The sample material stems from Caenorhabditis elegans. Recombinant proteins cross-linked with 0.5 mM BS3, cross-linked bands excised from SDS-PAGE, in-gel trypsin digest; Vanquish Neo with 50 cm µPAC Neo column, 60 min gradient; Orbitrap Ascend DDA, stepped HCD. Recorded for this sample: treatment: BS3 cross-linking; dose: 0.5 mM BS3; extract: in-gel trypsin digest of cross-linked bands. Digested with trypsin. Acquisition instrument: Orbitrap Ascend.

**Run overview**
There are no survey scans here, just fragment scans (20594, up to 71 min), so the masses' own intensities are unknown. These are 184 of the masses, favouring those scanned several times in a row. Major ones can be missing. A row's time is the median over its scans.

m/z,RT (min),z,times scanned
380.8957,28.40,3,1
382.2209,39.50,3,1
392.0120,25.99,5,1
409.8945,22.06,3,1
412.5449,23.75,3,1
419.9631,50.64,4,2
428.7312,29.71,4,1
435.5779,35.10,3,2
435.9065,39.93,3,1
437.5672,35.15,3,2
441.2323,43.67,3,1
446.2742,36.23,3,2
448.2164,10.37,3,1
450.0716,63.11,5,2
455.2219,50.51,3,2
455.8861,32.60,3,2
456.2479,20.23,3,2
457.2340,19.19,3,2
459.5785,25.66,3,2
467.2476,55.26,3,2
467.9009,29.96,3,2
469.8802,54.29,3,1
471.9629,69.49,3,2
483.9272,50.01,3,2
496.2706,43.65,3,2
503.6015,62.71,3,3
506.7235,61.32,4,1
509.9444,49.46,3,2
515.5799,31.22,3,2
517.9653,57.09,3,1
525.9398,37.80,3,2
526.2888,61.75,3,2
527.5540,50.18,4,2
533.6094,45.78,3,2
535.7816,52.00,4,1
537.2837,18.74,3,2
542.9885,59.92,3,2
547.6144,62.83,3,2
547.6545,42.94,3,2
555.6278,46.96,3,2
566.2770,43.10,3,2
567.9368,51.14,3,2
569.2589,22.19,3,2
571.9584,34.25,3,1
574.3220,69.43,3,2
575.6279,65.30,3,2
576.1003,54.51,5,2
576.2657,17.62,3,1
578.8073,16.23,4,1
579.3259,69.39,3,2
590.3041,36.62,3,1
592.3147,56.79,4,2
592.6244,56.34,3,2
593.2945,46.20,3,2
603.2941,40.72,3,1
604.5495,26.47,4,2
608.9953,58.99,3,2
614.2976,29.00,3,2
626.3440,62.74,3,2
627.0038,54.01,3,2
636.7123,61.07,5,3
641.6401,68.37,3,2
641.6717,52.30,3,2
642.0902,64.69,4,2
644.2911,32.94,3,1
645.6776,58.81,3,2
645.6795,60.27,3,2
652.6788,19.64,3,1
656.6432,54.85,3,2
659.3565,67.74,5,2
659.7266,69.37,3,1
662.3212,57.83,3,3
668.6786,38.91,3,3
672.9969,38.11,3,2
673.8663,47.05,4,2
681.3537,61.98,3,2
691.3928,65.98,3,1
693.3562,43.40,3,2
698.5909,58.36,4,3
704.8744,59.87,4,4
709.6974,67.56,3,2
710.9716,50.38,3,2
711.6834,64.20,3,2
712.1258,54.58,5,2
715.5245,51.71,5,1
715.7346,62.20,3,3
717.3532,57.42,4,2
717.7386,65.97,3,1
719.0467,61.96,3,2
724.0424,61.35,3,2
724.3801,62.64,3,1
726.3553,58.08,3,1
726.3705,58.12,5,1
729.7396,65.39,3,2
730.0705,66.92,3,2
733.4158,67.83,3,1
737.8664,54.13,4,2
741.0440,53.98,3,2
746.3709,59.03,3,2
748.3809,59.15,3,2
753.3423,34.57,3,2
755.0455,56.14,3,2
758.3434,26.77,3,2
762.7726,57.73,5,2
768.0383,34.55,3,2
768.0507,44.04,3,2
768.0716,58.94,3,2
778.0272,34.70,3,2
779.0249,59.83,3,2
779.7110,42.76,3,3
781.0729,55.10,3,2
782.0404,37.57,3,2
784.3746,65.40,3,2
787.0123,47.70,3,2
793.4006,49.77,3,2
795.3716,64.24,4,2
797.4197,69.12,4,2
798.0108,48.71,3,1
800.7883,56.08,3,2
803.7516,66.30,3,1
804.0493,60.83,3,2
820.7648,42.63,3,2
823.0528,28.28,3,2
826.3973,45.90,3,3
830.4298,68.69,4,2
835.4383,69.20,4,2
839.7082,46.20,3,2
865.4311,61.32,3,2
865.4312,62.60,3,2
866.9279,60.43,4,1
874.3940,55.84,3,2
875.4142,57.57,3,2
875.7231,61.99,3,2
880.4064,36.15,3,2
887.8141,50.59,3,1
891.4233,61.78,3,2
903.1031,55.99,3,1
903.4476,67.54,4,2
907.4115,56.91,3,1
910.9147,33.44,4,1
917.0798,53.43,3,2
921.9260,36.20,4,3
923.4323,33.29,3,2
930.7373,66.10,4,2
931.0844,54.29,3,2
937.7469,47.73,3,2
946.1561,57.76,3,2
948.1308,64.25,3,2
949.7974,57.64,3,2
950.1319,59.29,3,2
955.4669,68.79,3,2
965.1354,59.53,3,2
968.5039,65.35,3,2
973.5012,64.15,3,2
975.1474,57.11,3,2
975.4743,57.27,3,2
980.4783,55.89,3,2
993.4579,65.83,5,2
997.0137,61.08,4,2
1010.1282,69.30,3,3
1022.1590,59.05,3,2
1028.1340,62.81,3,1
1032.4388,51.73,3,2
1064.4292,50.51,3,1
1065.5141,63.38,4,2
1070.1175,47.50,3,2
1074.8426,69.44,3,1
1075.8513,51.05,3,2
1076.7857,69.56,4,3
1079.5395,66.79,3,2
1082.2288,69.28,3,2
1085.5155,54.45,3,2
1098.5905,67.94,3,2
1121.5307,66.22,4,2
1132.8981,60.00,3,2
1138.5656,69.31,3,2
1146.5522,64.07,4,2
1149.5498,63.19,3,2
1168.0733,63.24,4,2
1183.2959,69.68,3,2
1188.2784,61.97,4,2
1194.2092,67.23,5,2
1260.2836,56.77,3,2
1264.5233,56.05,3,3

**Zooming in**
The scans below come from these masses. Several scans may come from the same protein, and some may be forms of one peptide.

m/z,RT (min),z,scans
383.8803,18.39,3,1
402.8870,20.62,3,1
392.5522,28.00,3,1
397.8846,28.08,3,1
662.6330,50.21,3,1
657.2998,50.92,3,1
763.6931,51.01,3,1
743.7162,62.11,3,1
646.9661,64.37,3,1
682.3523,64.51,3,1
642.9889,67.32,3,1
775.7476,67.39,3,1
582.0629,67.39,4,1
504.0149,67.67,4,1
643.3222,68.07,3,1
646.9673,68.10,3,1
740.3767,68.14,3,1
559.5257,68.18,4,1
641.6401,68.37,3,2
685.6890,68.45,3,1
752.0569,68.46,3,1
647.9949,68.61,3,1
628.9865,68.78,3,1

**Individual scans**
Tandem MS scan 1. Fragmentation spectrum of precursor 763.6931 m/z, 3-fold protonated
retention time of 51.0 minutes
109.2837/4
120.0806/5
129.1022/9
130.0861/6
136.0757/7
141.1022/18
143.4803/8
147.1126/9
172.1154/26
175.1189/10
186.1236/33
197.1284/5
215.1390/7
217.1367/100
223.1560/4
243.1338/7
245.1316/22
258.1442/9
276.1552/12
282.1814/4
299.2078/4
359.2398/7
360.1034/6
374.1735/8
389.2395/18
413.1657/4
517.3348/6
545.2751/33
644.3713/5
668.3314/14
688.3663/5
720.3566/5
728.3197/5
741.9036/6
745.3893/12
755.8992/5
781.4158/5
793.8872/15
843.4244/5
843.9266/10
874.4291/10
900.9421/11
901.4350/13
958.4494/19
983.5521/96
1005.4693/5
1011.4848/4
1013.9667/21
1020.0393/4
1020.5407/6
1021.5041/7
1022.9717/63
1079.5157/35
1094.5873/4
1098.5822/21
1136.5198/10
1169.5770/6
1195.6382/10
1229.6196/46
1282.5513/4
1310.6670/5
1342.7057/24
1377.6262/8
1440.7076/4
Candidate: MLEDDVFEDTANKIC[+47.9847]KLEK (highly likely)
Protein: Chromosome condensation protein dpy-27 (dpy-27, P48996)
Peak assignments:
- imm. F, 120.0806
- y1-H2O, 129.1022
- y1-NH3, 130.0861
- y1, 147.1126
- internal-LE-CO, 215.1390
- a2, 217.1367
- internal-LE, 243.1338
- b2, 245.1316
- y2-H2O, 258.1442
- y2, 276.1552
- internal-EDD, 360.1034
- b3, 374.1735
- y3, 389.2395
- y4, 517.3348
- y5, 668.3314
- y12(2+), 720.3566
- y6, 781.4158
- y13(2+), 793.8872
- y14(2+), 843.4244
- y14(2+) iso1, 843.9266
- y15(2+), 900.9421
- y16(2+), 958.4494
- y17-H2O(2+), 1013.9667
- y17(2+), 1022.9717
- y18(2+), 1079.5157
- y9, 1094.5873
- y10, 1195.6382
- y11, 1310.6670

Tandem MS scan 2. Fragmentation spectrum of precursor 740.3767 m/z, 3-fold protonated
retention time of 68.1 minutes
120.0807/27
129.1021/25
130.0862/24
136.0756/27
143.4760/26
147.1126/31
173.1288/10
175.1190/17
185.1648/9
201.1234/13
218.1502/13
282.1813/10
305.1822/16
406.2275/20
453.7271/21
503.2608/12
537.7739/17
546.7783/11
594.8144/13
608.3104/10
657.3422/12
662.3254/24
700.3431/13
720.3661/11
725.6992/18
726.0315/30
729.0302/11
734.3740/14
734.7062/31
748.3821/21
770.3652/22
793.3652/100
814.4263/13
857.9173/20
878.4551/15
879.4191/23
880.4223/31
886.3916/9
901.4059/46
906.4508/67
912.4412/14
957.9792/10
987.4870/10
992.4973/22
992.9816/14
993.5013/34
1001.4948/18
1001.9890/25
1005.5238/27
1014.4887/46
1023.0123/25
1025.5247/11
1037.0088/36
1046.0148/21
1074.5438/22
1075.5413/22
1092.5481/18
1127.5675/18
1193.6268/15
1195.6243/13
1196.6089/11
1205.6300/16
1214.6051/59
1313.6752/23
Candidate: GVRDYAMIVSLLMNEVTSAK and a sodium ion in place of a proton (+21.982 Da), position not fixed by the fragments (highly likely)
Protein: Chromosome condensation protein dpy-27 (dpy-27, P48996)
Peak assignments:
- a2, 129.1021
- y1-NH3, 130.0862
- imm. Y, 136.0756
- y1, 147.1126
- y2-NH3, 201.1234
- y2, 218.1502
- y3, 305.1822
- y4, 406.2275
- b8(2+), 453.7271
- b9(2+), 503.2608
- b10-H2O(2+), 537.7739
- b10(2+), 546.7783
- y12(2+), 657.3422
- b6, 662.3254
- parent-H2O(3+), 734.3740
- parent-NH3(3+), 734.7062
- y7, 770.3652
- b7, 793.3652
- b15(2+), 857.9173
- a8, 878.4551
- y8, 901.4059
- b8, 906.4508
- b17(2+), 957.9792
- b18-NH3(2+), 992.9816
- b18(2+), 1001.4948
- b18(2+) iso1, 1001.9890
- b9, 1005.5238
- y9, 1014.4887
- y18-H2O(2+), 1023.0123
- b19(2+), 1037.0088
- b10-H2O, 1074.5438
- b10-H2O iso1, 1075.5413
- b10, 1092.5481
- y10, 1127.5675
- b11, 1205.6300
- y11, 1214.6051
- y12, 1313.6752

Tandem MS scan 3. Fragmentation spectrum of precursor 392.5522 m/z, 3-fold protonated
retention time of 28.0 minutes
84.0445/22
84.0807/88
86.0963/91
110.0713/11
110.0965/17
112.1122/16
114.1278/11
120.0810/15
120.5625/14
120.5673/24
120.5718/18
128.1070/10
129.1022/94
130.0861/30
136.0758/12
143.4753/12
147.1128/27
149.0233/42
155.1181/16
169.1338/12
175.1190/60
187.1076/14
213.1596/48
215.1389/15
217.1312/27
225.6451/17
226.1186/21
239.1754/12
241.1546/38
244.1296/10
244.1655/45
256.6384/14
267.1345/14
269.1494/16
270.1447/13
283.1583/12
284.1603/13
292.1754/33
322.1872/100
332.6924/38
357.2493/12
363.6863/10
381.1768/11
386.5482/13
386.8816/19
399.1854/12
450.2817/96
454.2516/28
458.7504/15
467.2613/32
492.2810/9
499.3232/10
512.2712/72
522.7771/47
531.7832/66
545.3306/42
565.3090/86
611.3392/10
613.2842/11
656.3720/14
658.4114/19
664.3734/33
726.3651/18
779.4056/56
Candidate: [+26.0157]-LEKDVDKFR (about even)
Protein: Chromosome condensation protein dpy-27 (dpy-27, P48996), if the peptide is right
Peak assignments:
- imm. E-H2O, 84.0445
- imm. K-NH3, 84.0807
- imm. L/I, 86.0963
- a1, 112.1122
- imm. F, 120.0810
- y1, 175.1190
- y3-NH3(2+), 217.1312
- y3(2+), 225.6451
- a2, 241.1546
- internal-KD, 244.1296
- b4(2+), 256.6384
- b2, 269.1494
- y4(2+), 283.1583
- y2, 322.1872
- y5(2+), 332.6924
- b6(2+), 363.6863
- parent-H2O(3+), 386.5482
- parent-H2O(3+) iso1, 386.8816
- y3, 450.2817
- y7(2+), 454.2516
- b4, 512.2712
- y4, 565.3090
- b5, 611.3392
- y5, 664.3734
- b6, 726.3651
- y6, 779.4056

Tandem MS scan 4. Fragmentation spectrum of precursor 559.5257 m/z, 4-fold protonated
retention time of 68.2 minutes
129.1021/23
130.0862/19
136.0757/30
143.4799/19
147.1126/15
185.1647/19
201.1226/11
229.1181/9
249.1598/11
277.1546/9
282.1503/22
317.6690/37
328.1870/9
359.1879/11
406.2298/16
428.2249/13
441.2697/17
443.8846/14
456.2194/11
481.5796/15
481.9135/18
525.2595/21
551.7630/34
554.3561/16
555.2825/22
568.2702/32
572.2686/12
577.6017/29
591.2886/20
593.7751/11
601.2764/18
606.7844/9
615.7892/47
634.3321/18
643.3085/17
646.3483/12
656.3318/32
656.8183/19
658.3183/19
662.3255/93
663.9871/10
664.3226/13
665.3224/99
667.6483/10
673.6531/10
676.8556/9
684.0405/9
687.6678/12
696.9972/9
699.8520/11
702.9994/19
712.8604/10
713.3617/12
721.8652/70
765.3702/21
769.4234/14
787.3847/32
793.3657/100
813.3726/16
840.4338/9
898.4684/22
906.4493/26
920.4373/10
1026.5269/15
Candidate: no peptide assigned

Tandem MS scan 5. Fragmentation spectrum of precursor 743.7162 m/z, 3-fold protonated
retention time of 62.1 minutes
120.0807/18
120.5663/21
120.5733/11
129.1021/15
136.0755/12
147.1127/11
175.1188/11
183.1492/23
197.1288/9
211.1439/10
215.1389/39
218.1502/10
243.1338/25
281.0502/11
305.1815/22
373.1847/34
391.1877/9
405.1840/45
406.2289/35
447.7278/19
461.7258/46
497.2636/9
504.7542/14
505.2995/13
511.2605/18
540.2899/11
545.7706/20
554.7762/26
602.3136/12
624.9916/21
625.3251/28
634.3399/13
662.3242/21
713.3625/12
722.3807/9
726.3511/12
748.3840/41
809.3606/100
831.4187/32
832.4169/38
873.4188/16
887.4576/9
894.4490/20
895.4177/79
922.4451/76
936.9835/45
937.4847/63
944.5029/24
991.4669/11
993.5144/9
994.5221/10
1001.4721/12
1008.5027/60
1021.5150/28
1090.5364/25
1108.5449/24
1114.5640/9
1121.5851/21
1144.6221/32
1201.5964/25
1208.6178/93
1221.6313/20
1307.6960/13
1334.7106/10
Relative to scan 2, the neutral mass is about 10.02 Da heavier. The peaks in common include that scan's b6, y1, y2, y3 and y4.
Candidate: GVRDYAM[+15.9949]IVSLLM[+15.9949]NEVTSAK (almost certain)
Protein: Chromosome condensation protein dpy-27 (dpy-27, P48996)
Peak assignments:
- a2, 129.1021
- imm. Y, 136.0755
- y1, 147.1127
- y2, 218.1502
- y3, 305.1815
- b7(2+), 405.1840
- y4, 406.2289
- b8(2+), 461.7258
- y9(2+), 504.7542
- y5, 505.2995
- b9(2+), 511.2605
- b10-H2O(2+), 545.7706
- b10(2+), 554.7762
- b11-H2O(2+), 602.3136
- y6, 634.3399
- b6, 662.3242
- parent-CH4SO(3+), 722.3807
- y7, 748.3840
- b7, 809.3606
- y8-CH4SO, 831.4187
- a8, 894.4490
- y8, 895.4177
- b8, 922.4451
- y9-CH4SO, 944.5029
- y9-NH3, 991.4669
- a9, 993.5144
- a9 iso1, 994.5221
- y9, 1008.5027
- b9, 1021.5150
- b10-H2O, 1090.5364
- b10, 1108.5449
- y10, 1121.5851
- y11-CH4SO, 1144.6221
- y11, 1208.6178
- b11, 1221.6313
- y12, 1307.6960
- b12, 1334.7106

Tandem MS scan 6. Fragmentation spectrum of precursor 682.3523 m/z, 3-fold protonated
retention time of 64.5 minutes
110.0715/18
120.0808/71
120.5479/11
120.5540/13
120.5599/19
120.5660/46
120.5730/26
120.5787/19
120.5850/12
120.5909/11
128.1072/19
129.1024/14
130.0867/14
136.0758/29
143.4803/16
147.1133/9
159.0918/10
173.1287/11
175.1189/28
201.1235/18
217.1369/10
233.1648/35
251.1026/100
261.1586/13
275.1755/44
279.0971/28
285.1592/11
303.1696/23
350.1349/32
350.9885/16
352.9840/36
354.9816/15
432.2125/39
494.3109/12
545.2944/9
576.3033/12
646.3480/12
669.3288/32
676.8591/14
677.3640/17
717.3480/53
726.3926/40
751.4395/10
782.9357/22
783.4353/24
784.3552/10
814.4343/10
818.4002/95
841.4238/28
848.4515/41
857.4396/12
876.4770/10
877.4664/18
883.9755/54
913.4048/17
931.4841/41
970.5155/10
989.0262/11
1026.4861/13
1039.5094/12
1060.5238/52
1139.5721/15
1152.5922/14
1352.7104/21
Candidate: DYAMIVSLLM[+31.9898]NEVTSAKK (highly likely)
Protein: Chromosome condensation protein dpy-27 (dpy-27, P48996)
Peak assignments:
- y1-H2O, 129.1024
- y1-NH3, 130.0867
- imm. Y, 136.0758
- y1, 147.1133
- a2, 251.1026
- b2, 279.0971
- b3, 350.1349
- y12(2+), 676.8591
- y12(2+) iso1, 677.3640
- y13(2+), 726.3926
- y14(2+), 782.9357
- y14(2+) iso1, 783.4353
- y15(2+), 848.4515
- y8, 876.4770
- y16(2+), 883.9755
- y9, 1039.5094
- y10, 1152.5922
- y12, 1352.7104

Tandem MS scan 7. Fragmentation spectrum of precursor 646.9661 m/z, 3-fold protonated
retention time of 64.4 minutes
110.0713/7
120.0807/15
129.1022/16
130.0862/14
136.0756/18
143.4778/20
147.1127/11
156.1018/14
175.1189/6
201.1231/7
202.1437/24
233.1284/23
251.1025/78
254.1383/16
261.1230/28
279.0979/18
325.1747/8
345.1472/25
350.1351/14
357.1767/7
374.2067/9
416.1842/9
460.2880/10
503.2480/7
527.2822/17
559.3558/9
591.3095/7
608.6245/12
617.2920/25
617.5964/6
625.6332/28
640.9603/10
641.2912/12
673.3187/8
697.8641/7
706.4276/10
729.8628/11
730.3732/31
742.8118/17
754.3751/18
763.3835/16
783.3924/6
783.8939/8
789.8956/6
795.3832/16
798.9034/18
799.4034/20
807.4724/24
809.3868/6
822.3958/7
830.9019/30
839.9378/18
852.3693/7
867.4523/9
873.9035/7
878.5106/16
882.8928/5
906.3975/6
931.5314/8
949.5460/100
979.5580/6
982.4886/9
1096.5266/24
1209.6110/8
Candidate: DYAMIVSLLM[+15.9949]NEVTSAK plus a calcium ion in place of two protons (+37.947 Da), site not determined (less likely)
Protein: Chromosome condensation protein dpy-27 (dpy-27, P48996), if the peptide is right
Peak assignments:
- y1-H2O, 129.1022
- y1-NH3, 130.0862
- imm. Y, 136.0756
- y1, 147.1127
- y2-NH3, 201.1231
- a2, 251.1025
- b2, 279.0979
- b3, 350.1351
- y16(3+), 608.6245
- parent-CH4SO(3+), 625.6332
- parent-H2O(3+), 640.9603
- parent-NH3(3+), 641.2912
- y12(2+), 673.3187
- y13-CH4SO(2+), 697.8641
- y13(2+), 729.8628
- y14-CH4SO(2+), 763.3835
- y14(2+), 795.3832
- y15-CH4SO(2+), 798.9034
- y15-CH4SO(2+) iso1, 799.4034
- y15-NH3(2+), 822.3958
- y15(2+), 830.9019

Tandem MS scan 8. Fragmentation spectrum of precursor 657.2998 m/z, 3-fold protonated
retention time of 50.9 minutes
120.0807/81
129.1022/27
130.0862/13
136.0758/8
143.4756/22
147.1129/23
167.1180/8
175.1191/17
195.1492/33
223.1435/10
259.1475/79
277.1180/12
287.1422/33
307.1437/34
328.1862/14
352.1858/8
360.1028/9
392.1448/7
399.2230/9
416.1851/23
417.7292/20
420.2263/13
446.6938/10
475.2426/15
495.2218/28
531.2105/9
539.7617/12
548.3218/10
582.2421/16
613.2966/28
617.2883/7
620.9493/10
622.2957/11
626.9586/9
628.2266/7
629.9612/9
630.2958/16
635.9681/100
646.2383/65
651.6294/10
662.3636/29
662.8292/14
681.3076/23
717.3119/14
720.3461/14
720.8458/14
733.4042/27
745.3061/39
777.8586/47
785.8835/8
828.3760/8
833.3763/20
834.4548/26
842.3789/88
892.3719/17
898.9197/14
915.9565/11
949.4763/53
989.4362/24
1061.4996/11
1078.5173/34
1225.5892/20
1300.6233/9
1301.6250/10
Candidate: [+42.0106]-MLEDDVFEDTANKIC[+57.0215]K (highly likely)
Protein: Chromosome condensation protein dpy-27 (dpy-27, P48996)
Peak assignments:
- imm. F, 120.0807
- y1-H2O, 129.1022
- y1-NH3, 130.0862
- y1, 147.1129
- a2, 259.1475
- internal-FE, 277.1180
- b2, 287.1422
- y2, 307.1437
- internal-EDD, 360.1028
- internal-FED, 392.1448
- b3, 416.1851
- y7(2+), 417.7292
- y3, 420.2263
- y8(2+), 475.2426
- b4, 531.2105
- y9(2+), 539.7617
- y4, 548.3218
- y10(2+), 613.2966
- b5-H2O, 628.2266
- b5, 646.2383
- parent-NH3(3+), 651.6294
- y5, 662.3636
- y11(2+), 662.8292
- a6, 717.3119
- y12(2+), 720.3461
- y12(2+) iso1, 720.8458
- y6, 733.4042
- b6, 745.3061
- y13(2+), 777.8586
- y14-H2O(2+), 833.3763
- y7, 834.4548
- y14(2+), 842.3789
- b7, 892.3719
- y15(2+), 898.9197
- y8, 949.4763
- y9-NH3, 1061.4996
- y9, 1078.5173
- y10, 1225.5892

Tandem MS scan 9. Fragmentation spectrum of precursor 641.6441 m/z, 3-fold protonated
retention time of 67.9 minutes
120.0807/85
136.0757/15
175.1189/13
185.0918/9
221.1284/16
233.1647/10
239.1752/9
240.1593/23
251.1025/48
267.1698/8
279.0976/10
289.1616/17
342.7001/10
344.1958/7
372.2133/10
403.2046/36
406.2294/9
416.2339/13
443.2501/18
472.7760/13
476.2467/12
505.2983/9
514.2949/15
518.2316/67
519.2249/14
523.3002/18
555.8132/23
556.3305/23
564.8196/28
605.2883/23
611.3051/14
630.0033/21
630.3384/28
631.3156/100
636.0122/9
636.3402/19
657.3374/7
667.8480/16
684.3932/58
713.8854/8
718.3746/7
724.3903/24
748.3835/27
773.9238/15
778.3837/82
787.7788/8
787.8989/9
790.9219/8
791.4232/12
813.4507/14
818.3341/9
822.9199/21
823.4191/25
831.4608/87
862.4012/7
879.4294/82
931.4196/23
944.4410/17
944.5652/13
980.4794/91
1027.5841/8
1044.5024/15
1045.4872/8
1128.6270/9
Candidate: no confident match

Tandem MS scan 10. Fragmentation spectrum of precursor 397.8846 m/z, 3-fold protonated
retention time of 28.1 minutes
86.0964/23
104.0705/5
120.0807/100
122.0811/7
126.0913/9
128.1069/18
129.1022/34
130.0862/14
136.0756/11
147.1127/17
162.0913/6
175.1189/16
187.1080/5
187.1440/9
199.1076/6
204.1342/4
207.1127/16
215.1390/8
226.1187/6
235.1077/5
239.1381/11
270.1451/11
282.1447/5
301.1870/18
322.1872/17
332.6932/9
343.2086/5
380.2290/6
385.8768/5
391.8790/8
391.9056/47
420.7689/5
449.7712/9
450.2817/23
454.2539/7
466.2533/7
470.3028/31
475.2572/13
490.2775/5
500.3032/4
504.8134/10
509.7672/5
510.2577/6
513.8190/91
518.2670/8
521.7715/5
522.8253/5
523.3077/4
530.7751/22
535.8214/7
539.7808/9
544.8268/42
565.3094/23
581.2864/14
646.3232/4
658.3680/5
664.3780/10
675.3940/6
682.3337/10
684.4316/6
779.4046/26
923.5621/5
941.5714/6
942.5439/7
Candidate: [+42.0106]-LEKDVDKFR (about even) or LEK[+42.0106]DVDKFR (about even)
Protein: Chromosome condensation protein dpy-27 (dpy-27, P48996)
Peak assignments (top candidate):
- imm. L/I, 86.0964
- imm. F, 120.0807
- a1, 128.1069
- y1, 175.1189
- y2, 322.1872
- y5(2+), 332.6932
- parent-H2O(3+), 391.8790
- y3, 450.2817
- y7(2+), 454.2539
- y8-H2O(2+), 509.7672
- b4-H2O, 510.2577
- y4, 565.3094
- y5, 664.3780
- y6, 779.4046

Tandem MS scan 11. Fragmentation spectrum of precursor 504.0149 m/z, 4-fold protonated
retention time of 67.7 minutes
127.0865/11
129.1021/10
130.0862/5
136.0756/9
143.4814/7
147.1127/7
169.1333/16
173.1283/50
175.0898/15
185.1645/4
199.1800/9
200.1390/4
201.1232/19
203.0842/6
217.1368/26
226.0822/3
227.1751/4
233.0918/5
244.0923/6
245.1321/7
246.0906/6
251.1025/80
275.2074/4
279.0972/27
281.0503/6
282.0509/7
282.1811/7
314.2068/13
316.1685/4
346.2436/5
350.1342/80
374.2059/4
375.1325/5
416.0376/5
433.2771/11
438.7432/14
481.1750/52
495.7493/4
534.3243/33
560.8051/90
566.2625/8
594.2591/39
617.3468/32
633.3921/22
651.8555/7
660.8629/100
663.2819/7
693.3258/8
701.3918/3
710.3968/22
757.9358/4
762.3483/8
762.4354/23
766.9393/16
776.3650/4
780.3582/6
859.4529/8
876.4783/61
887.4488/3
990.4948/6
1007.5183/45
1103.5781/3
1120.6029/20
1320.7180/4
Against scan 6, this peptide measures about 32.00 Da lighter. The peaks in common include scan 6's b2, b3, y1 and y8. Shifted by that mass, divided by the ion's charge: that scan's y9 to 1007.5183, y10 to 1120.6029, y12 to 1320.7180, y12(2+) to 660.8629, y13(2+) to 710.3968.
Candidate: DYAMIVSLLMNEVTSAKK (almost certain)
Protein: Chromosome condensation protein dpy-27 (dpy-27, P48996)
Peak assignments:
- y1-H2O, 129.1021
- y1-NH3, 130.0862
- imm. Y, 136.0756
- y1, 147.1127
- internal-SL-CO, 173.1283
- internal-AM-CO, 175.0898
- internal-LL-CO, 199.1800
- internal-AK, 200.1390
- internal-SL, 201.1232
- internal-AM, 203.0842
- internal-MI-CO, 217.1368
- internal-NE-H2O, 226.0822
- internal-LL, 227.1751
- internal-NE, 244.0923
- internal-MI, 245.1321
- internal-MN, 246.0906
- a2, 251.1025
- y2, 275.2074
- b2, 279.0972
- internal-SLL, 314.2068
- internal-AMI, 316.1685
- y3, 346.2436
- b3, 350.1342
- y10(3+), 374.2059
- internal-MNE, 375.1325
- y4, 433.2771
- y8(2+), 438.7432
- b4, 481.1750
- y9-NH3(2+), 495.7493
- y5, 534.3243
- y10(2+), 560.8051
- a5, 566.2625
- b5, 594.2591
- y11(2+), 617.3468
- y6, 633.3921
- y12-H2O(2+), 651.8555
- y12(2+), 660.8629
- b6, 693.3258
- y13-H2O(2+), 701.3918
- y13(2+), 710.3968
- y14-H2O(2+), 757.9358
- b7-H2O, 762.3483
- y7, 762.4354
- y14(2+), 766.9393
- b7, 780.3582
- y8-NH3, 859.4529
- y8, 876.4783
- y9-NH3, 990.4948
- y9, 1007.5183
- y10-NH3, 1103.5781
- y10, 1120.6029
- y12, 1320.7180

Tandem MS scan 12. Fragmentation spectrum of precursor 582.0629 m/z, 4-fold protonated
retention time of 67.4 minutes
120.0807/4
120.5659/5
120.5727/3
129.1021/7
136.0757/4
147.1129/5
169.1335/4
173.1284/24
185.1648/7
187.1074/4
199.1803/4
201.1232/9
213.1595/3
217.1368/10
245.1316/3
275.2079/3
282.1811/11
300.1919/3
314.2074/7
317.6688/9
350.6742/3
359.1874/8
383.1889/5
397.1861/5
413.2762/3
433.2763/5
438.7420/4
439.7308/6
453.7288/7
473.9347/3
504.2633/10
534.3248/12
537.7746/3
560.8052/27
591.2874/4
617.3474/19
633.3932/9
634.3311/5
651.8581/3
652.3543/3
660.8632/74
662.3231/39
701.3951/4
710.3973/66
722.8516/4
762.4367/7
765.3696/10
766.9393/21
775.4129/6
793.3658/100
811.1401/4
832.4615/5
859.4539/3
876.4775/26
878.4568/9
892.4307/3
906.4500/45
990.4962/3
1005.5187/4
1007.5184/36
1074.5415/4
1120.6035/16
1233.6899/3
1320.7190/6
Against scan 11, the neutral mass is about 312.19 Da heavier. Shared peaks include scan 11's y9, y10, y10(2+), y11(2+), y12, y12(2+), y13(2+) and y14(2+). Shifted by that mass: scan 11's b2 to 591.2874 (b5 here), b3 to 662.3231 (b6 here), b4 to 793.3658 (b7 here), b5 to 906.4500 (b8 here), b6 to 1005.5187 (b9 here).
Candidate: GVRDYAMIVSLLMNEVTSAKK (almost certain)
Protein: Chromosome condensation protein dpy-27 (dpy-27, P48996)
Peak assignments:
- a2, 129.1021
- imm. Y, 136.0757
- y1, 147.1129
- internal-SL-CO, 173.1284
- internal-IV-CO, 185.1648
- internal-VS, 187.1074
- internal-SL, 201.1232
- internal-IV, 213.1595
- internal-MI-CO, 217.1368
- internal-MI, 245.1316
- y2, 275.2079
- internal-IVS-H2O, 282.1811
- internal-IVS, 300.1919
- internal-SLL, 314.2074
- b7(2+), 397.1861
- internal-IVSL, 413.2762
- y4, 433.2763
- y8(2+), 438.7420
- b8(2+), 453.7288
- y13(3+), 473.9347
- y9(2+), 504.2633
- y5, 534.3248
- b10-H2O(2+), 537.7746
- y10(2+), 560.8052
- b5, 591.2874
- y11(2+), 617.3474
- y6, 633.3932
- a6, 634.3311
- y12-H2O(2+), 651.8581
- y12-NH3(2+), 652.3543
- y12(2+), 660.8632
- b6, 662.3231
- y13-H2O(2+), 701.3951
- y13(2+), 710.3973
- y7, 762.4367
- a7, 765.3696
- y14(2+), 766.9393
- b7, 793.3658
- y15(2+), 832.4615
- y8-NH3, 859.4539
- y8, 876.4775
- a8, 878.4568
- b8, 906.4500
- b18(2+), 990.4962
- b9, 1005.5187
- y9, 1007.5184
- b10-H2O, 1074.5415
- y10, 1120.6035
- y11, 1233.6899
- y12, 1320.7190

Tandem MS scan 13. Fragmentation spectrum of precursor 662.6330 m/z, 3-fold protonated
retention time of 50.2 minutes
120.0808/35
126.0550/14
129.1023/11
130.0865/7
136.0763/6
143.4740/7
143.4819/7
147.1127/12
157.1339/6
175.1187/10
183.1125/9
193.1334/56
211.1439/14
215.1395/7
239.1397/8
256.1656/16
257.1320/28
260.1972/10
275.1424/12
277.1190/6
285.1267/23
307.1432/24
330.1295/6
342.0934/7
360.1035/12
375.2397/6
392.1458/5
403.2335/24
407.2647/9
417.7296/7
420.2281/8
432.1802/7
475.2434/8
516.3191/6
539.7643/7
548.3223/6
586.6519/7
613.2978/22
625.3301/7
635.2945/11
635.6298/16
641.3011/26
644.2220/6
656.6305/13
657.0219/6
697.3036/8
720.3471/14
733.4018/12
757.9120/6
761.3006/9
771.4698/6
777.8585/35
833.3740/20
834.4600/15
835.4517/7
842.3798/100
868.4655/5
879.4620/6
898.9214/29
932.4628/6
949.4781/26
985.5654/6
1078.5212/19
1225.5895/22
Compared with scan 8, the neutral mass is about 16.00 Da heavier. Shared peaks include scan 8's y9, y9(2+), y10, y10(2+), y12(2+), y13(2+), y14(2+) and y15(2+). Shifted by that mass: that scan's b3 to 432.1802, b6 to 761.3006.
Candidate: [+42.0106]-M[+15.9949]LEDDVFEDTANKIC[+57.0215]K (highly likely)
Protein: Chromosome condensation protein dpy-27 (dpy-27, P48996)
Peak assignments:
- imm. F, 120.0808
- y1-H2O, 129.1023
- y1-NH3, 130.0865
- y1, 147.1127
- b2-CH4SO, 239.1397
- a2, 275.1424
- internal-FE, 277.1190
- b2-H2O, 285.1267
- y2, 307.1432
- internal-DDV, 330.1295
- internal-EDD-H2O, 342.0934
- internal-EDD, 360.1035
- internal-FED, 392.1458
- y7(2+), 417.7296
- y3, 420.2281
- b3, 432.1802
- y8(2+), 475.2434
- y9(2+), 539.7643
- y4, 548.3223
- y10(2+), 613.2978
- parent-CH4SO(3+), 641.3011
- b5-H2O, 644.2220
- parent-H2O(3+), 656.6305
- b6-CH4SO, 697.3036
- y12(2+), 720.3471
- y6, 733.4018
- b6, 761.3006
- y13(2+), 777.8585
- y14-H2O(2+), 833.3740
- y14(2+), 842.3798
- y15(2+), 898.9214
- y8, 949.4781
- y9, 1078.5212
- y10, 1225.5895

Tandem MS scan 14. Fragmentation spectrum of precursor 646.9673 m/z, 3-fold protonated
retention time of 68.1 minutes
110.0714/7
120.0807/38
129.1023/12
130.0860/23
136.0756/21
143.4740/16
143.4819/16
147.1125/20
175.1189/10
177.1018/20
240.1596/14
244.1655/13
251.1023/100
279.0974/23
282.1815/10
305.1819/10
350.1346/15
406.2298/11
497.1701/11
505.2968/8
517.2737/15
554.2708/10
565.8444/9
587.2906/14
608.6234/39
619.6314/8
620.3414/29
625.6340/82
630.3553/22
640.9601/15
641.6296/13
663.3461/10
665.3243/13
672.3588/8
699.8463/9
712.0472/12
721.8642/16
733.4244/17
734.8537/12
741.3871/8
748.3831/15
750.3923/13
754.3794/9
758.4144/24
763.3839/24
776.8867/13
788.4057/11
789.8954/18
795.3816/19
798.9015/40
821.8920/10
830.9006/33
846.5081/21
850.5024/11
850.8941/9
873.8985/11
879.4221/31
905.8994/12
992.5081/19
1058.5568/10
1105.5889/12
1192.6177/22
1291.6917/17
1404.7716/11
Candidate: unknown

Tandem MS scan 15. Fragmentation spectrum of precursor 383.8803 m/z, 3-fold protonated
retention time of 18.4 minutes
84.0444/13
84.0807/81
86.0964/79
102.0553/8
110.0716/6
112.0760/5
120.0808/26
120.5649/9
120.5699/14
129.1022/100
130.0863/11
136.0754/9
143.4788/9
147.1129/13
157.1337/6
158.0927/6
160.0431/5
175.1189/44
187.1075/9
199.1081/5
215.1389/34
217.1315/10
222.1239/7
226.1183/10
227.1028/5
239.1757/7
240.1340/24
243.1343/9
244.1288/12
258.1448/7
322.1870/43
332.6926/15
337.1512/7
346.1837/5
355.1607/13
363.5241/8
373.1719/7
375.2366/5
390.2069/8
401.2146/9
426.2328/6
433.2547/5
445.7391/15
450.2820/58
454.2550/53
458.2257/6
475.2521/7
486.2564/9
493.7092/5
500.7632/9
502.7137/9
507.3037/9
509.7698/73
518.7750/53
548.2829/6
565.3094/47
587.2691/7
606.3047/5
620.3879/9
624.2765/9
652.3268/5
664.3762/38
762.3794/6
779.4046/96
Candidate: LEKDVDKFR (almost certain)
Protein: Chromosome condensation protein dpy-27 (dpy-27, P48996)
Peak assignments:
- imm. E-H2O, 84.0444
- imm. K-NH3, 84.0807
- imm. L/I, 86.0964
- imm. E, 102.0553
- imm. F, 120.0808
- y1-NH3, 158.0927
- y1, 175.1189
- a2, 215.1389
- y3-NH3(2+), 217.1315
- internal-EK-H2O, 240.1340
- b2, 243.1343
- internal-KD, 244.1288
- internal-EK, 258.1448
- y2, 322.1870
- y5(2+), 332.6926
- y8(3+), 346.1837
- internal-EKD-H2O, 355.1607
- internal-EKD, 373.1719
- y6(2+), 390.2069
- y3-NH3, 433.2547
- y7-NH3(2+), 445.7391
- y3, 450.2820
- y7(2+), 454.2550
- internal-KDVD, 458.2257
- b4, 486.2564
- y8-H2O(2+), 509.7698
- y8(2+), 518.7750
- y4-NH3, 548.2829
- y4, 565.3094
- y5, 664.3762
- y6-NH3, 762.3794
- y6, 779.4046

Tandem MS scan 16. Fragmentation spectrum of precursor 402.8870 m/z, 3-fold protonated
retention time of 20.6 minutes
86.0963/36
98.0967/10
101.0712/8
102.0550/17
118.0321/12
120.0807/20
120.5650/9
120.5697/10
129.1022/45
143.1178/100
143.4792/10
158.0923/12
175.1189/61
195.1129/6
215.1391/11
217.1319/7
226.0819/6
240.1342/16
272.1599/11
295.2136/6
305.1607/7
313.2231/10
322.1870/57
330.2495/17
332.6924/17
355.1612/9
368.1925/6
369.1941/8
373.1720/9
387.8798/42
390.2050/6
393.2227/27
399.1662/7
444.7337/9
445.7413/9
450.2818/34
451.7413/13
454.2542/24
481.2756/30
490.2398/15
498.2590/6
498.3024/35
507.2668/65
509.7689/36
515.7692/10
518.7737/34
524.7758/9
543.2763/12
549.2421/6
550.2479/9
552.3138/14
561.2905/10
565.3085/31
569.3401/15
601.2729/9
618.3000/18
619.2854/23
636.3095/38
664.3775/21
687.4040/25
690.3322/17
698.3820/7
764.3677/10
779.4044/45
Compared with scan 15, this peptide measures about 57.02 Da heavier. Shared peaks include scan 15's y3, y4, y5, y5(2+), y6, y6(2+), y7(2+) and y8(2+). Moved by the same mass: scan 15's b4 to 543.2763.
Candidate: [+57.0215]-LEKDVDKFR (highly likely)
Protein: Chromosome condensation protein dpy-27 (dpy-27, P48996)
Peak assignments:
- imm. L/I, 86.0963
- imm. E, 102.0550
- imm. F, 120.0807
- a1, 143.1178
- y1-NH3, 158.0923
- y1, 175.1189
- y3-NH3(2+), 217.1319
- a2, 272.1599
- y2-NH3, 305.1607
- y2, 322.1870
- y5(2+), 332.6924
- internal-EKD-H2O, 355.1612
- internal-EKD, 373.1720
- y6(2+), 390.2050
- y7-NH3(2+), 445.7413
- y3, 450.2818
- y7(2+), 454.2542
- y8-H2O(2+), 509.7689
- y8(2+), 518.7737
- b4, 543.2763
- y4, 565.3085
- y5, 664.3775
- y6, 779.4044

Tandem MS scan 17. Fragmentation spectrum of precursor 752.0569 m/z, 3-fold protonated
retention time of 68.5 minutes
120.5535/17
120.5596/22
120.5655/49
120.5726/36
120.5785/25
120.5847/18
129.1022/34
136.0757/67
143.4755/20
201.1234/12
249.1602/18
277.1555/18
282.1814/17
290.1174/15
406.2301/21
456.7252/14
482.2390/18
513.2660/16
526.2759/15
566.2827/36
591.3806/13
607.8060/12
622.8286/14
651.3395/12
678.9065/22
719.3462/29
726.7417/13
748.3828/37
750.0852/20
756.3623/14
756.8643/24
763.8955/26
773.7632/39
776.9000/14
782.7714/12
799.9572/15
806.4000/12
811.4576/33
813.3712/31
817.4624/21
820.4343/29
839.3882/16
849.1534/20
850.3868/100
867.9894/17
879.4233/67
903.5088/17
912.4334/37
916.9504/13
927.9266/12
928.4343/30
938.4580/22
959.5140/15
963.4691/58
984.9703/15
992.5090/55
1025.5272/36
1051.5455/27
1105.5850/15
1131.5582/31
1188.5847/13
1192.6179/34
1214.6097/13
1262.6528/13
Candidate: GVRD[+57.0215]YAMIVSLLMNEVTSAK (less likely) or [+57.0215]-GVRDYAMIVSLLMNEVTSAK (less likely)
Protein: Chromosome condensation protein dpy-27 (dpy-27, P48996), if the peptide is right
Peak assignments (top candidate):
- a2, 129.1022
- imm. Y, 136.0757
- y2-NH3, 201.1234
- y4, 406.2301
- b8(2+), 482.2390
- b10-H2O(2+), 566.2827
- b11-H2O(2+), 622.8286
- b6, 719.3462
- y7, 748.3828
- b7, 850.3868
- y8, 879.4233
- b8, 963.4691
- y9, 992.5090
- y10, 1105.5850
- b10-H2O, 1131.5582
- y11, 1192.6179
- b11, 1262.6528

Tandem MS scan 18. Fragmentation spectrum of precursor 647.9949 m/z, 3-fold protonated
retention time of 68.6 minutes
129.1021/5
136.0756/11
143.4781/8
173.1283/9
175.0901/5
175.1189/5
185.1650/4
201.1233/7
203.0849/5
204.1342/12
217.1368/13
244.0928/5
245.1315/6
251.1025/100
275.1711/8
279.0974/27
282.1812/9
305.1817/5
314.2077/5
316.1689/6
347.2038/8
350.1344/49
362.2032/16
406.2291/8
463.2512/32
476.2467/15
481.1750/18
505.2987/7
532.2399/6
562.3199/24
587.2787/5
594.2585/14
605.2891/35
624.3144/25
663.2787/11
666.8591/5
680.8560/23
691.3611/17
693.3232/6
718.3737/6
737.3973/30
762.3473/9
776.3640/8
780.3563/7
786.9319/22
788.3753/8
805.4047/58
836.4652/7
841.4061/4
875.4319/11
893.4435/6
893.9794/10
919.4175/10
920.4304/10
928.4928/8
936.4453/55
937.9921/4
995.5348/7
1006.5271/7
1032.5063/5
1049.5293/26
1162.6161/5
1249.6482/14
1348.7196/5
Candidate: no peptide assigned

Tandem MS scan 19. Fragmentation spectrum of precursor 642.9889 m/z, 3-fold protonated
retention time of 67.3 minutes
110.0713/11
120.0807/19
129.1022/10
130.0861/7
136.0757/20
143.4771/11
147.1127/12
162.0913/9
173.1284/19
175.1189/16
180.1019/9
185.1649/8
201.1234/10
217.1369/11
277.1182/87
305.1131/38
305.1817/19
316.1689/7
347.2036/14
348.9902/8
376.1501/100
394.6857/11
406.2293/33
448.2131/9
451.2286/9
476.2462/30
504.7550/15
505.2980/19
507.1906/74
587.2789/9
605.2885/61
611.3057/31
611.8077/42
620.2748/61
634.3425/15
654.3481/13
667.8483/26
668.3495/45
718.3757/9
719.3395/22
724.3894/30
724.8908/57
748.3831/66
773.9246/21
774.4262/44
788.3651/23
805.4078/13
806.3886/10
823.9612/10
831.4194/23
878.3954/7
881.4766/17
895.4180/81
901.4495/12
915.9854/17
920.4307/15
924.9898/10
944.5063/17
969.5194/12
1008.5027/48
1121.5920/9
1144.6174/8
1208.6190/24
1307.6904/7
Against scan 5, the neutral mass is about 302.18 Da lighter. Shared peaks include scan 5's y6, y7, y8, y9, y9(2+), y10, y11 and y12. Shifted by that mass: that scan's b7 to 507.1906 (b4 here), b8 to 620.2748 (b5 here), b9 to 719.3395 (b6 here).
Candidate: [+26.0157]-DYAMIVSLLM[+15.9949]NEVTSAK (more likely than not)
Protein: Chromosome condensation protein dpy-27 (dpy-27, P48996), if the peptide is right
Peak assignments:
- y1-H2O, 129.1022
- y1-NH3, 130.0861
- imm. Y, 136.0757
- y1, 147.1127
- y2-NH3, 201.1234
- a2, 277.1182
- b2, 305.1131
- y3, 305.1817
- internal-AMI, 316.1689
- b3, 376.1501
- y4, 406.2293
- y8(2+), 448.2131
- y9(2+), 504.7550
- y5, 505.2980
- b4, 507.1906
- b5, 620.2748
- y6, 634.3425
- y12(2+), 654.3481
- b6, 719.3395
- y7, 748.3831
- b7-H2O, 788.3651
- y8-CH4SO, 831.4194
- y8-NH3, 878.3954
- y8, 895.4180
- b8-H2O, 901.4495
- y9-CH4SO, 944.5063
- y9, 1008.5027
- y10, 1121.5920
- y11-CH4SO, 1144.6174
- y11, 1208.6190
- y12, 1307.6904

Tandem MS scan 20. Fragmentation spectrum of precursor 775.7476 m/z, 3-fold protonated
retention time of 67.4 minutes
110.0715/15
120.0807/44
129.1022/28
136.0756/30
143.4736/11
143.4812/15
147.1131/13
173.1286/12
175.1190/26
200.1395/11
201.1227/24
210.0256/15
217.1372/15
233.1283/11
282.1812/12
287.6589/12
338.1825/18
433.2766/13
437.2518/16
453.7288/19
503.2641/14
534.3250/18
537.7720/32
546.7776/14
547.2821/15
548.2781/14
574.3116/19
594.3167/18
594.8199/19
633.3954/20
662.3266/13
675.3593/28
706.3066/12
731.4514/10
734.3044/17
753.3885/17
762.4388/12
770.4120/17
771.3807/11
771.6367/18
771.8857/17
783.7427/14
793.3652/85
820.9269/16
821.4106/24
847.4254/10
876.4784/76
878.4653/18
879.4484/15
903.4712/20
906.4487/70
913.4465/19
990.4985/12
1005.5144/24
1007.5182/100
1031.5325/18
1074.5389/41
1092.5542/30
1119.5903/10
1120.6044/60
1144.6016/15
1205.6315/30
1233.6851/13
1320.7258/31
The same neutral mass as scan 12, at another charge and at about the same time. Recurring here: that scan's y5, y6, y7, y8, y9, y10, y11 and y12.
Candidate: GVRDYAMIVSLLMNEVTSAKK (almost certain)
Protein: Chromosome condensation protein dpy-27 (dpy-27, P48996)
Peak assignments:
- a2, 129.1022
- imm. Y, 136.0756
- y1, 147.1131
- internal-SL-CO, 173.1286
- internal-AK, 200.1395
- internal-SL, 201.1227
- y4, 433.2766
- b8(2+), 453.7288
- b9(2+), 503.2641
- y5, 534.3250
- b10-H2O(2+), 537.7720
- b10(2+), 546.7776
- b10(2+) iso1, 547.2821
- b11-H2O(2+), 594.3167
- b11-H2O(2+) iso1, 594.8199
- y6, 633.3954
- b6, 662.3266
- y7, 762.4388
- b7, 793.3652
- y8, 876.4784
- b8, 906.4487
- b18(2+), 990.4985
- b9, 1005.5144
- y9, 1007.5182
- b10-H2O, 1074.5389
- b10, 1092.5542
- y10, 1120.6044
- b11, 1205.6315
- y11, 1233.6851
- y12, 1320.7258

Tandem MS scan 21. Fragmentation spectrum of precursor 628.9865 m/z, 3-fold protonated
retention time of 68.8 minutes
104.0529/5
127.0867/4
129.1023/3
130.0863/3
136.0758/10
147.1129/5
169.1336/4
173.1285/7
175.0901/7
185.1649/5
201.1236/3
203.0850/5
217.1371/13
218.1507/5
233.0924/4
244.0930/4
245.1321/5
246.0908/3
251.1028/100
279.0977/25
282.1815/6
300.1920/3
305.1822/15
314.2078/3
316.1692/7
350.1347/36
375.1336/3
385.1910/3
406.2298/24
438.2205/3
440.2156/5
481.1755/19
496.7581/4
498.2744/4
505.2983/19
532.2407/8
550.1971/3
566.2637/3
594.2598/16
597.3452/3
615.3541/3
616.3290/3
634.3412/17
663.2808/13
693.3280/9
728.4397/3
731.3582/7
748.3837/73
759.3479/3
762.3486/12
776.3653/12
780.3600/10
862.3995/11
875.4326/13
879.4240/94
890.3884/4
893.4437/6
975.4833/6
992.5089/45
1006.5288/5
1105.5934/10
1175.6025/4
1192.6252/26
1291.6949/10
Against scan 11, this peptide measures about 128.09 Da lighter. Shared peaks include that scan's b2, b3, b4, b5, b6, b7 and y1. Moved by the same mass: that scan's y3 to 218.1507 (y2 here), y4 to 305.1822 (y3 here), y5 to 406.2298 (y4 here), y6 to 505.2983 (y5 here), y7 to 634.3412 (y6 here).
Candidate: DYAMIVSLLMNEVTSAK (almost certain)
Protein: Chromosome condensation protein dpy-27 (dpy-27, P48996)
Peak assignments:
- imm. M, 104.0529
- y1-H2O, 129.1023
- y1-NH3, 130.0863
- imm. Y, 136.0758
- y1, 147.1129
- internal-AM-CO, 175.0901
- y2-NH3, 201.1236
- internal-AM, 203.0850
- internal-MI-CO, 217.1371
- y2, 218.1507
- internal-NE, 244.0930
- internal-MI, 245.1321
- internal-MN, 246.0908
- a2, 251.1028
- b2, 279.0977
- internal-IVS-H2O, 282.1815
- internal-IVS, 300.1920
- y3, 305.1822
- internal-SLL, 314.2078
- internal-AMI, 316.1692
- b3, 350.1347
- internal-MNE, 375.1336
- y4, 406.2298
- y8(2+), 440.2156
- b4, 481.1755
- y9(2+), 496.7581
- y5, 505.2983
- a5, 566.2637
- b5, 594.2598
- y6-H2O, 616.3290
- y6, 634.3412
- b6, 693.3280
- y7-NH3, 731.3582
- y7, 748.3837
- b7-H2O, 762.3486
- b7, 780.3600
- y8-NH3, 862.3995
- b8-H2O, 875.4326
- y8, 879.4240
- b8, 893.4437
- y9-NH3, 975.4833
- y9, 992.5089
- b9, 1006.5288
- y10, 1105.5934
- y11-NH3, 1175.6025
- y11, 1192.6252
- y12, 1291.6949

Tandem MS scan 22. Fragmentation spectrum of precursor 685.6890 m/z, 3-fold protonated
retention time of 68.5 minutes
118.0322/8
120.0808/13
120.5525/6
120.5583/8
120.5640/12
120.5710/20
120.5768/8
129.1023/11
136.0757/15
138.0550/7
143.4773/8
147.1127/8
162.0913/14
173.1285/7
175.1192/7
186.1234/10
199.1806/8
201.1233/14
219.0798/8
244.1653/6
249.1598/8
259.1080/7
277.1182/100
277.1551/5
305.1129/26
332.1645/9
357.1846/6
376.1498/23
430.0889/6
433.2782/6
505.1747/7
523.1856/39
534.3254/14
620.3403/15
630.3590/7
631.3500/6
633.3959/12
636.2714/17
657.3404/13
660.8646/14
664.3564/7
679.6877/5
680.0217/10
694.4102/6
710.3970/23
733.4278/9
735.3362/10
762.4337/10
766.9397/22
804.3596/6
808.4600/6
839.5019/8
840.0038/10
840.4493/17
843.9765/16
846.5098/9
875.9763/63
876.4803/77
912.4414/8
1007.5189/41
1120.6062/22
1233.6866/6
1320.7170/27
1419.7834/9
Relative to scan 11, this peptide measures about 42.01 Da heavier. The peaks in common include that scan's y7, y8, y9, y10, y12, y12(2+), y13(2+) and y14(2+). Shifted by that mass: scan 11's b4 to 523.1856, b5 to 636.2714, b6 to 735.3362.
Candidate: [+26.0157]-DYAM[+15.9949]IVSLLMNEVTSAKK (more likely than not)
Protein: Chromosome condensation protein dpy-27 (dpy-27, P48996), if the peptide is right
Peak assignments:
- y1-H2O, 129.1023
- imm. Y, 136.0757
- y1, 147.1127
- internal-SL-CO, 173.1285
- internal-SL, 201.1233
- internal-AM[+15.9949], 219.0798
- a2, 277.1182
- b2, 305.1129
- internal-AM[+15.9949]I, 332.1645
- b3, 376.1498
- y4, 433.2782
- b4-H2O, 505.1747
- b4, 523.1856
- y5, 534.3254
- y6, 633.3959
- b5, 636.2714
- y12(2+), 660.8646
- parent-CH4SO(3+), 664.3564
- parent-H2O(3+), 679.6877
- parent-H2O(3+) iso1, 680.0217
- y13(2+), 710.3970
- b6, 735.3362
- y7, 762.4337
- y14(2+), 766.9397
- b7-H2O, 804.3596
- y15-CH4SO(2+), 808.4600
- y15(2+), 840.4493
- y16-CH4SO(2+), 843.9765
- y16(2+), 875.9763
- y8, 876.4803
- y9, 1007.5189
- y10, 1120.6062
- y11, 1233.6866
- y12, 1320.7170
- y13, 1419.7834

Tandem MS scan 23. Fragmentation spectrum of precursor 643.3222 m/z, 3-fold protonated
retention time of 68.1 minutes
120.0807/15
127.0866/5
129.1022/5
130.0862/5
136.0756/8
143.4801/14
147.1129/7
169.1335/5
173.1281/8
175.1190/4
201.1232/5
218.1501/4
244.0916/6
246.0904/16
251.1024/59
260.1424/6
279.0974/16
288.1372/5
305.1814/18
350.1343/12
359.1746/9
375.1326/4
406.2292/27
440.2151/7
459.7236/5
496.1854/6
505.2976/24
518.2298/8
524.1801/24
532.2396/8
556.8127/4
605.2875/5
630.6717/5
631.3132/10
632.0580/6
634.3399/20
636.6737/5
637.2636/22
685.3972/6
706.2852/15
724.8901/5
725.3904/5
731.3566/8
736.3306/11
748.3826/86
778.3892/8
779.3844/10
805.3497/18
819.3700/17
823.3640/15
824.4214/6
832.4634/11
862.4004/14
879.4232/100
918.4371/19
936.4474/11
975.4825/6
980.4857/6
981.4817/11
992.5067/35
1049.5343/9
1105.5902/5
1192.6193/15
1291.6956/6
Candidate: unknown

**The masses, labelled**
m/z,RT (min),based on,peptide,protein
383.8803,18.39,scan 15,LEKDVDKFR,dpy-27
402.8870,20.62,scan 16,[+57.0215]-LEKDVDKFR,dpy-27
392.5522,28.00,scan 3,[+26.0157]-LEKDVDKFR (only a guess),"dpy-27, if the peptide is right"
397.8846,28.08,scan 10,[+42.0106]-LEKDVDKFR (site uncertain),dpy-27
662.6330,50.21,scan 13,[+42.0106]-M[+15.9949]LEDDVFEDTANKIC[+57.0215]K,dpy-27
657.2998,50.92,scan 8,[+42.0106]-MLEDDVFEDTANKIC[+57.0215]K,dpy-27
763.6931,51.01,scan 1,MLEDDVFEDTANKIC[+47.9847]KLEK,dpy-27
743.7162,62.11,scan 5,GVRDYAM[+15.9949]IVSLLM[+15.9949]NEVTSAK,dpy-27
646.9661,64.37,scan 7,DYAMIVSLLM[+15.9949]NEVTSAK + a calcium ion in place of two protons (+37.947 Da) (site open) (only a guess),"dpy-27, if the peptide is right"
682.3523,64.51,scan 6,DYAMIVSLLM[+31.9898]NEVTSAKK,dpy-27
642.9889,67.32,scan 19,[+26.0157]-DYAMIVSLLM[+15.9949]NEVTSAK (uncertain),"dpy-27, if the peptide is right"
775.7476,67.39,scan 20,GVRDYAMIVSLLMNEVTSAKK,dpy-27
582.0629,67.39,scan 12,GVRDYAMIVSLLMNEVTSAKK,dpy-27
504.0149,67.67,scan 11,DYAMIVSLLMNEVTSAKK,dpy-27
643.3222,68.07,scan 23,not assigned,-
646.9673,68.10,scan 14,not assigned,-
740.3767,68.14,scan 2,GVRDYAMIVSLLMNEVTSAK with a sodium ion in place of a proton (+21.982 Da) (unlocalised),dpy-27
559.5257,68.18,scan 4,not assigned,-
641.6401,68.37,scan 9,not assigned,-
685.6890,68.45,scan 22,[+26.0157]-DYAM[+15.9949]IVSLLMNEVTSAKK (uncertain),"dpy-27, if the peptide is right"
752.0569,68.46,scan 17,GVRD[+57.0215]YAMIVSLLMNEVTSAK (only a guess),"dpy-27, if the peptide is right"
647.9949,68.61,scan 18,not assigned,-
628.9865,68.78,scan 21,DYAMIVSLLMNEVTSAK,dpy-27

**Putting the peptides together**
- Scans 1, 2, 5, 6, 8, 10, 11, 12, 13, 15, 16, 20 and 21: 7 peptides of Chromosome condensation protein dpy-27 (dpy-27, P48996). These scans cover residues 1112-1136 and 1143-1163 of its 1469 residues. Scans 3, 7, 17, 19 and 22 may belong here too.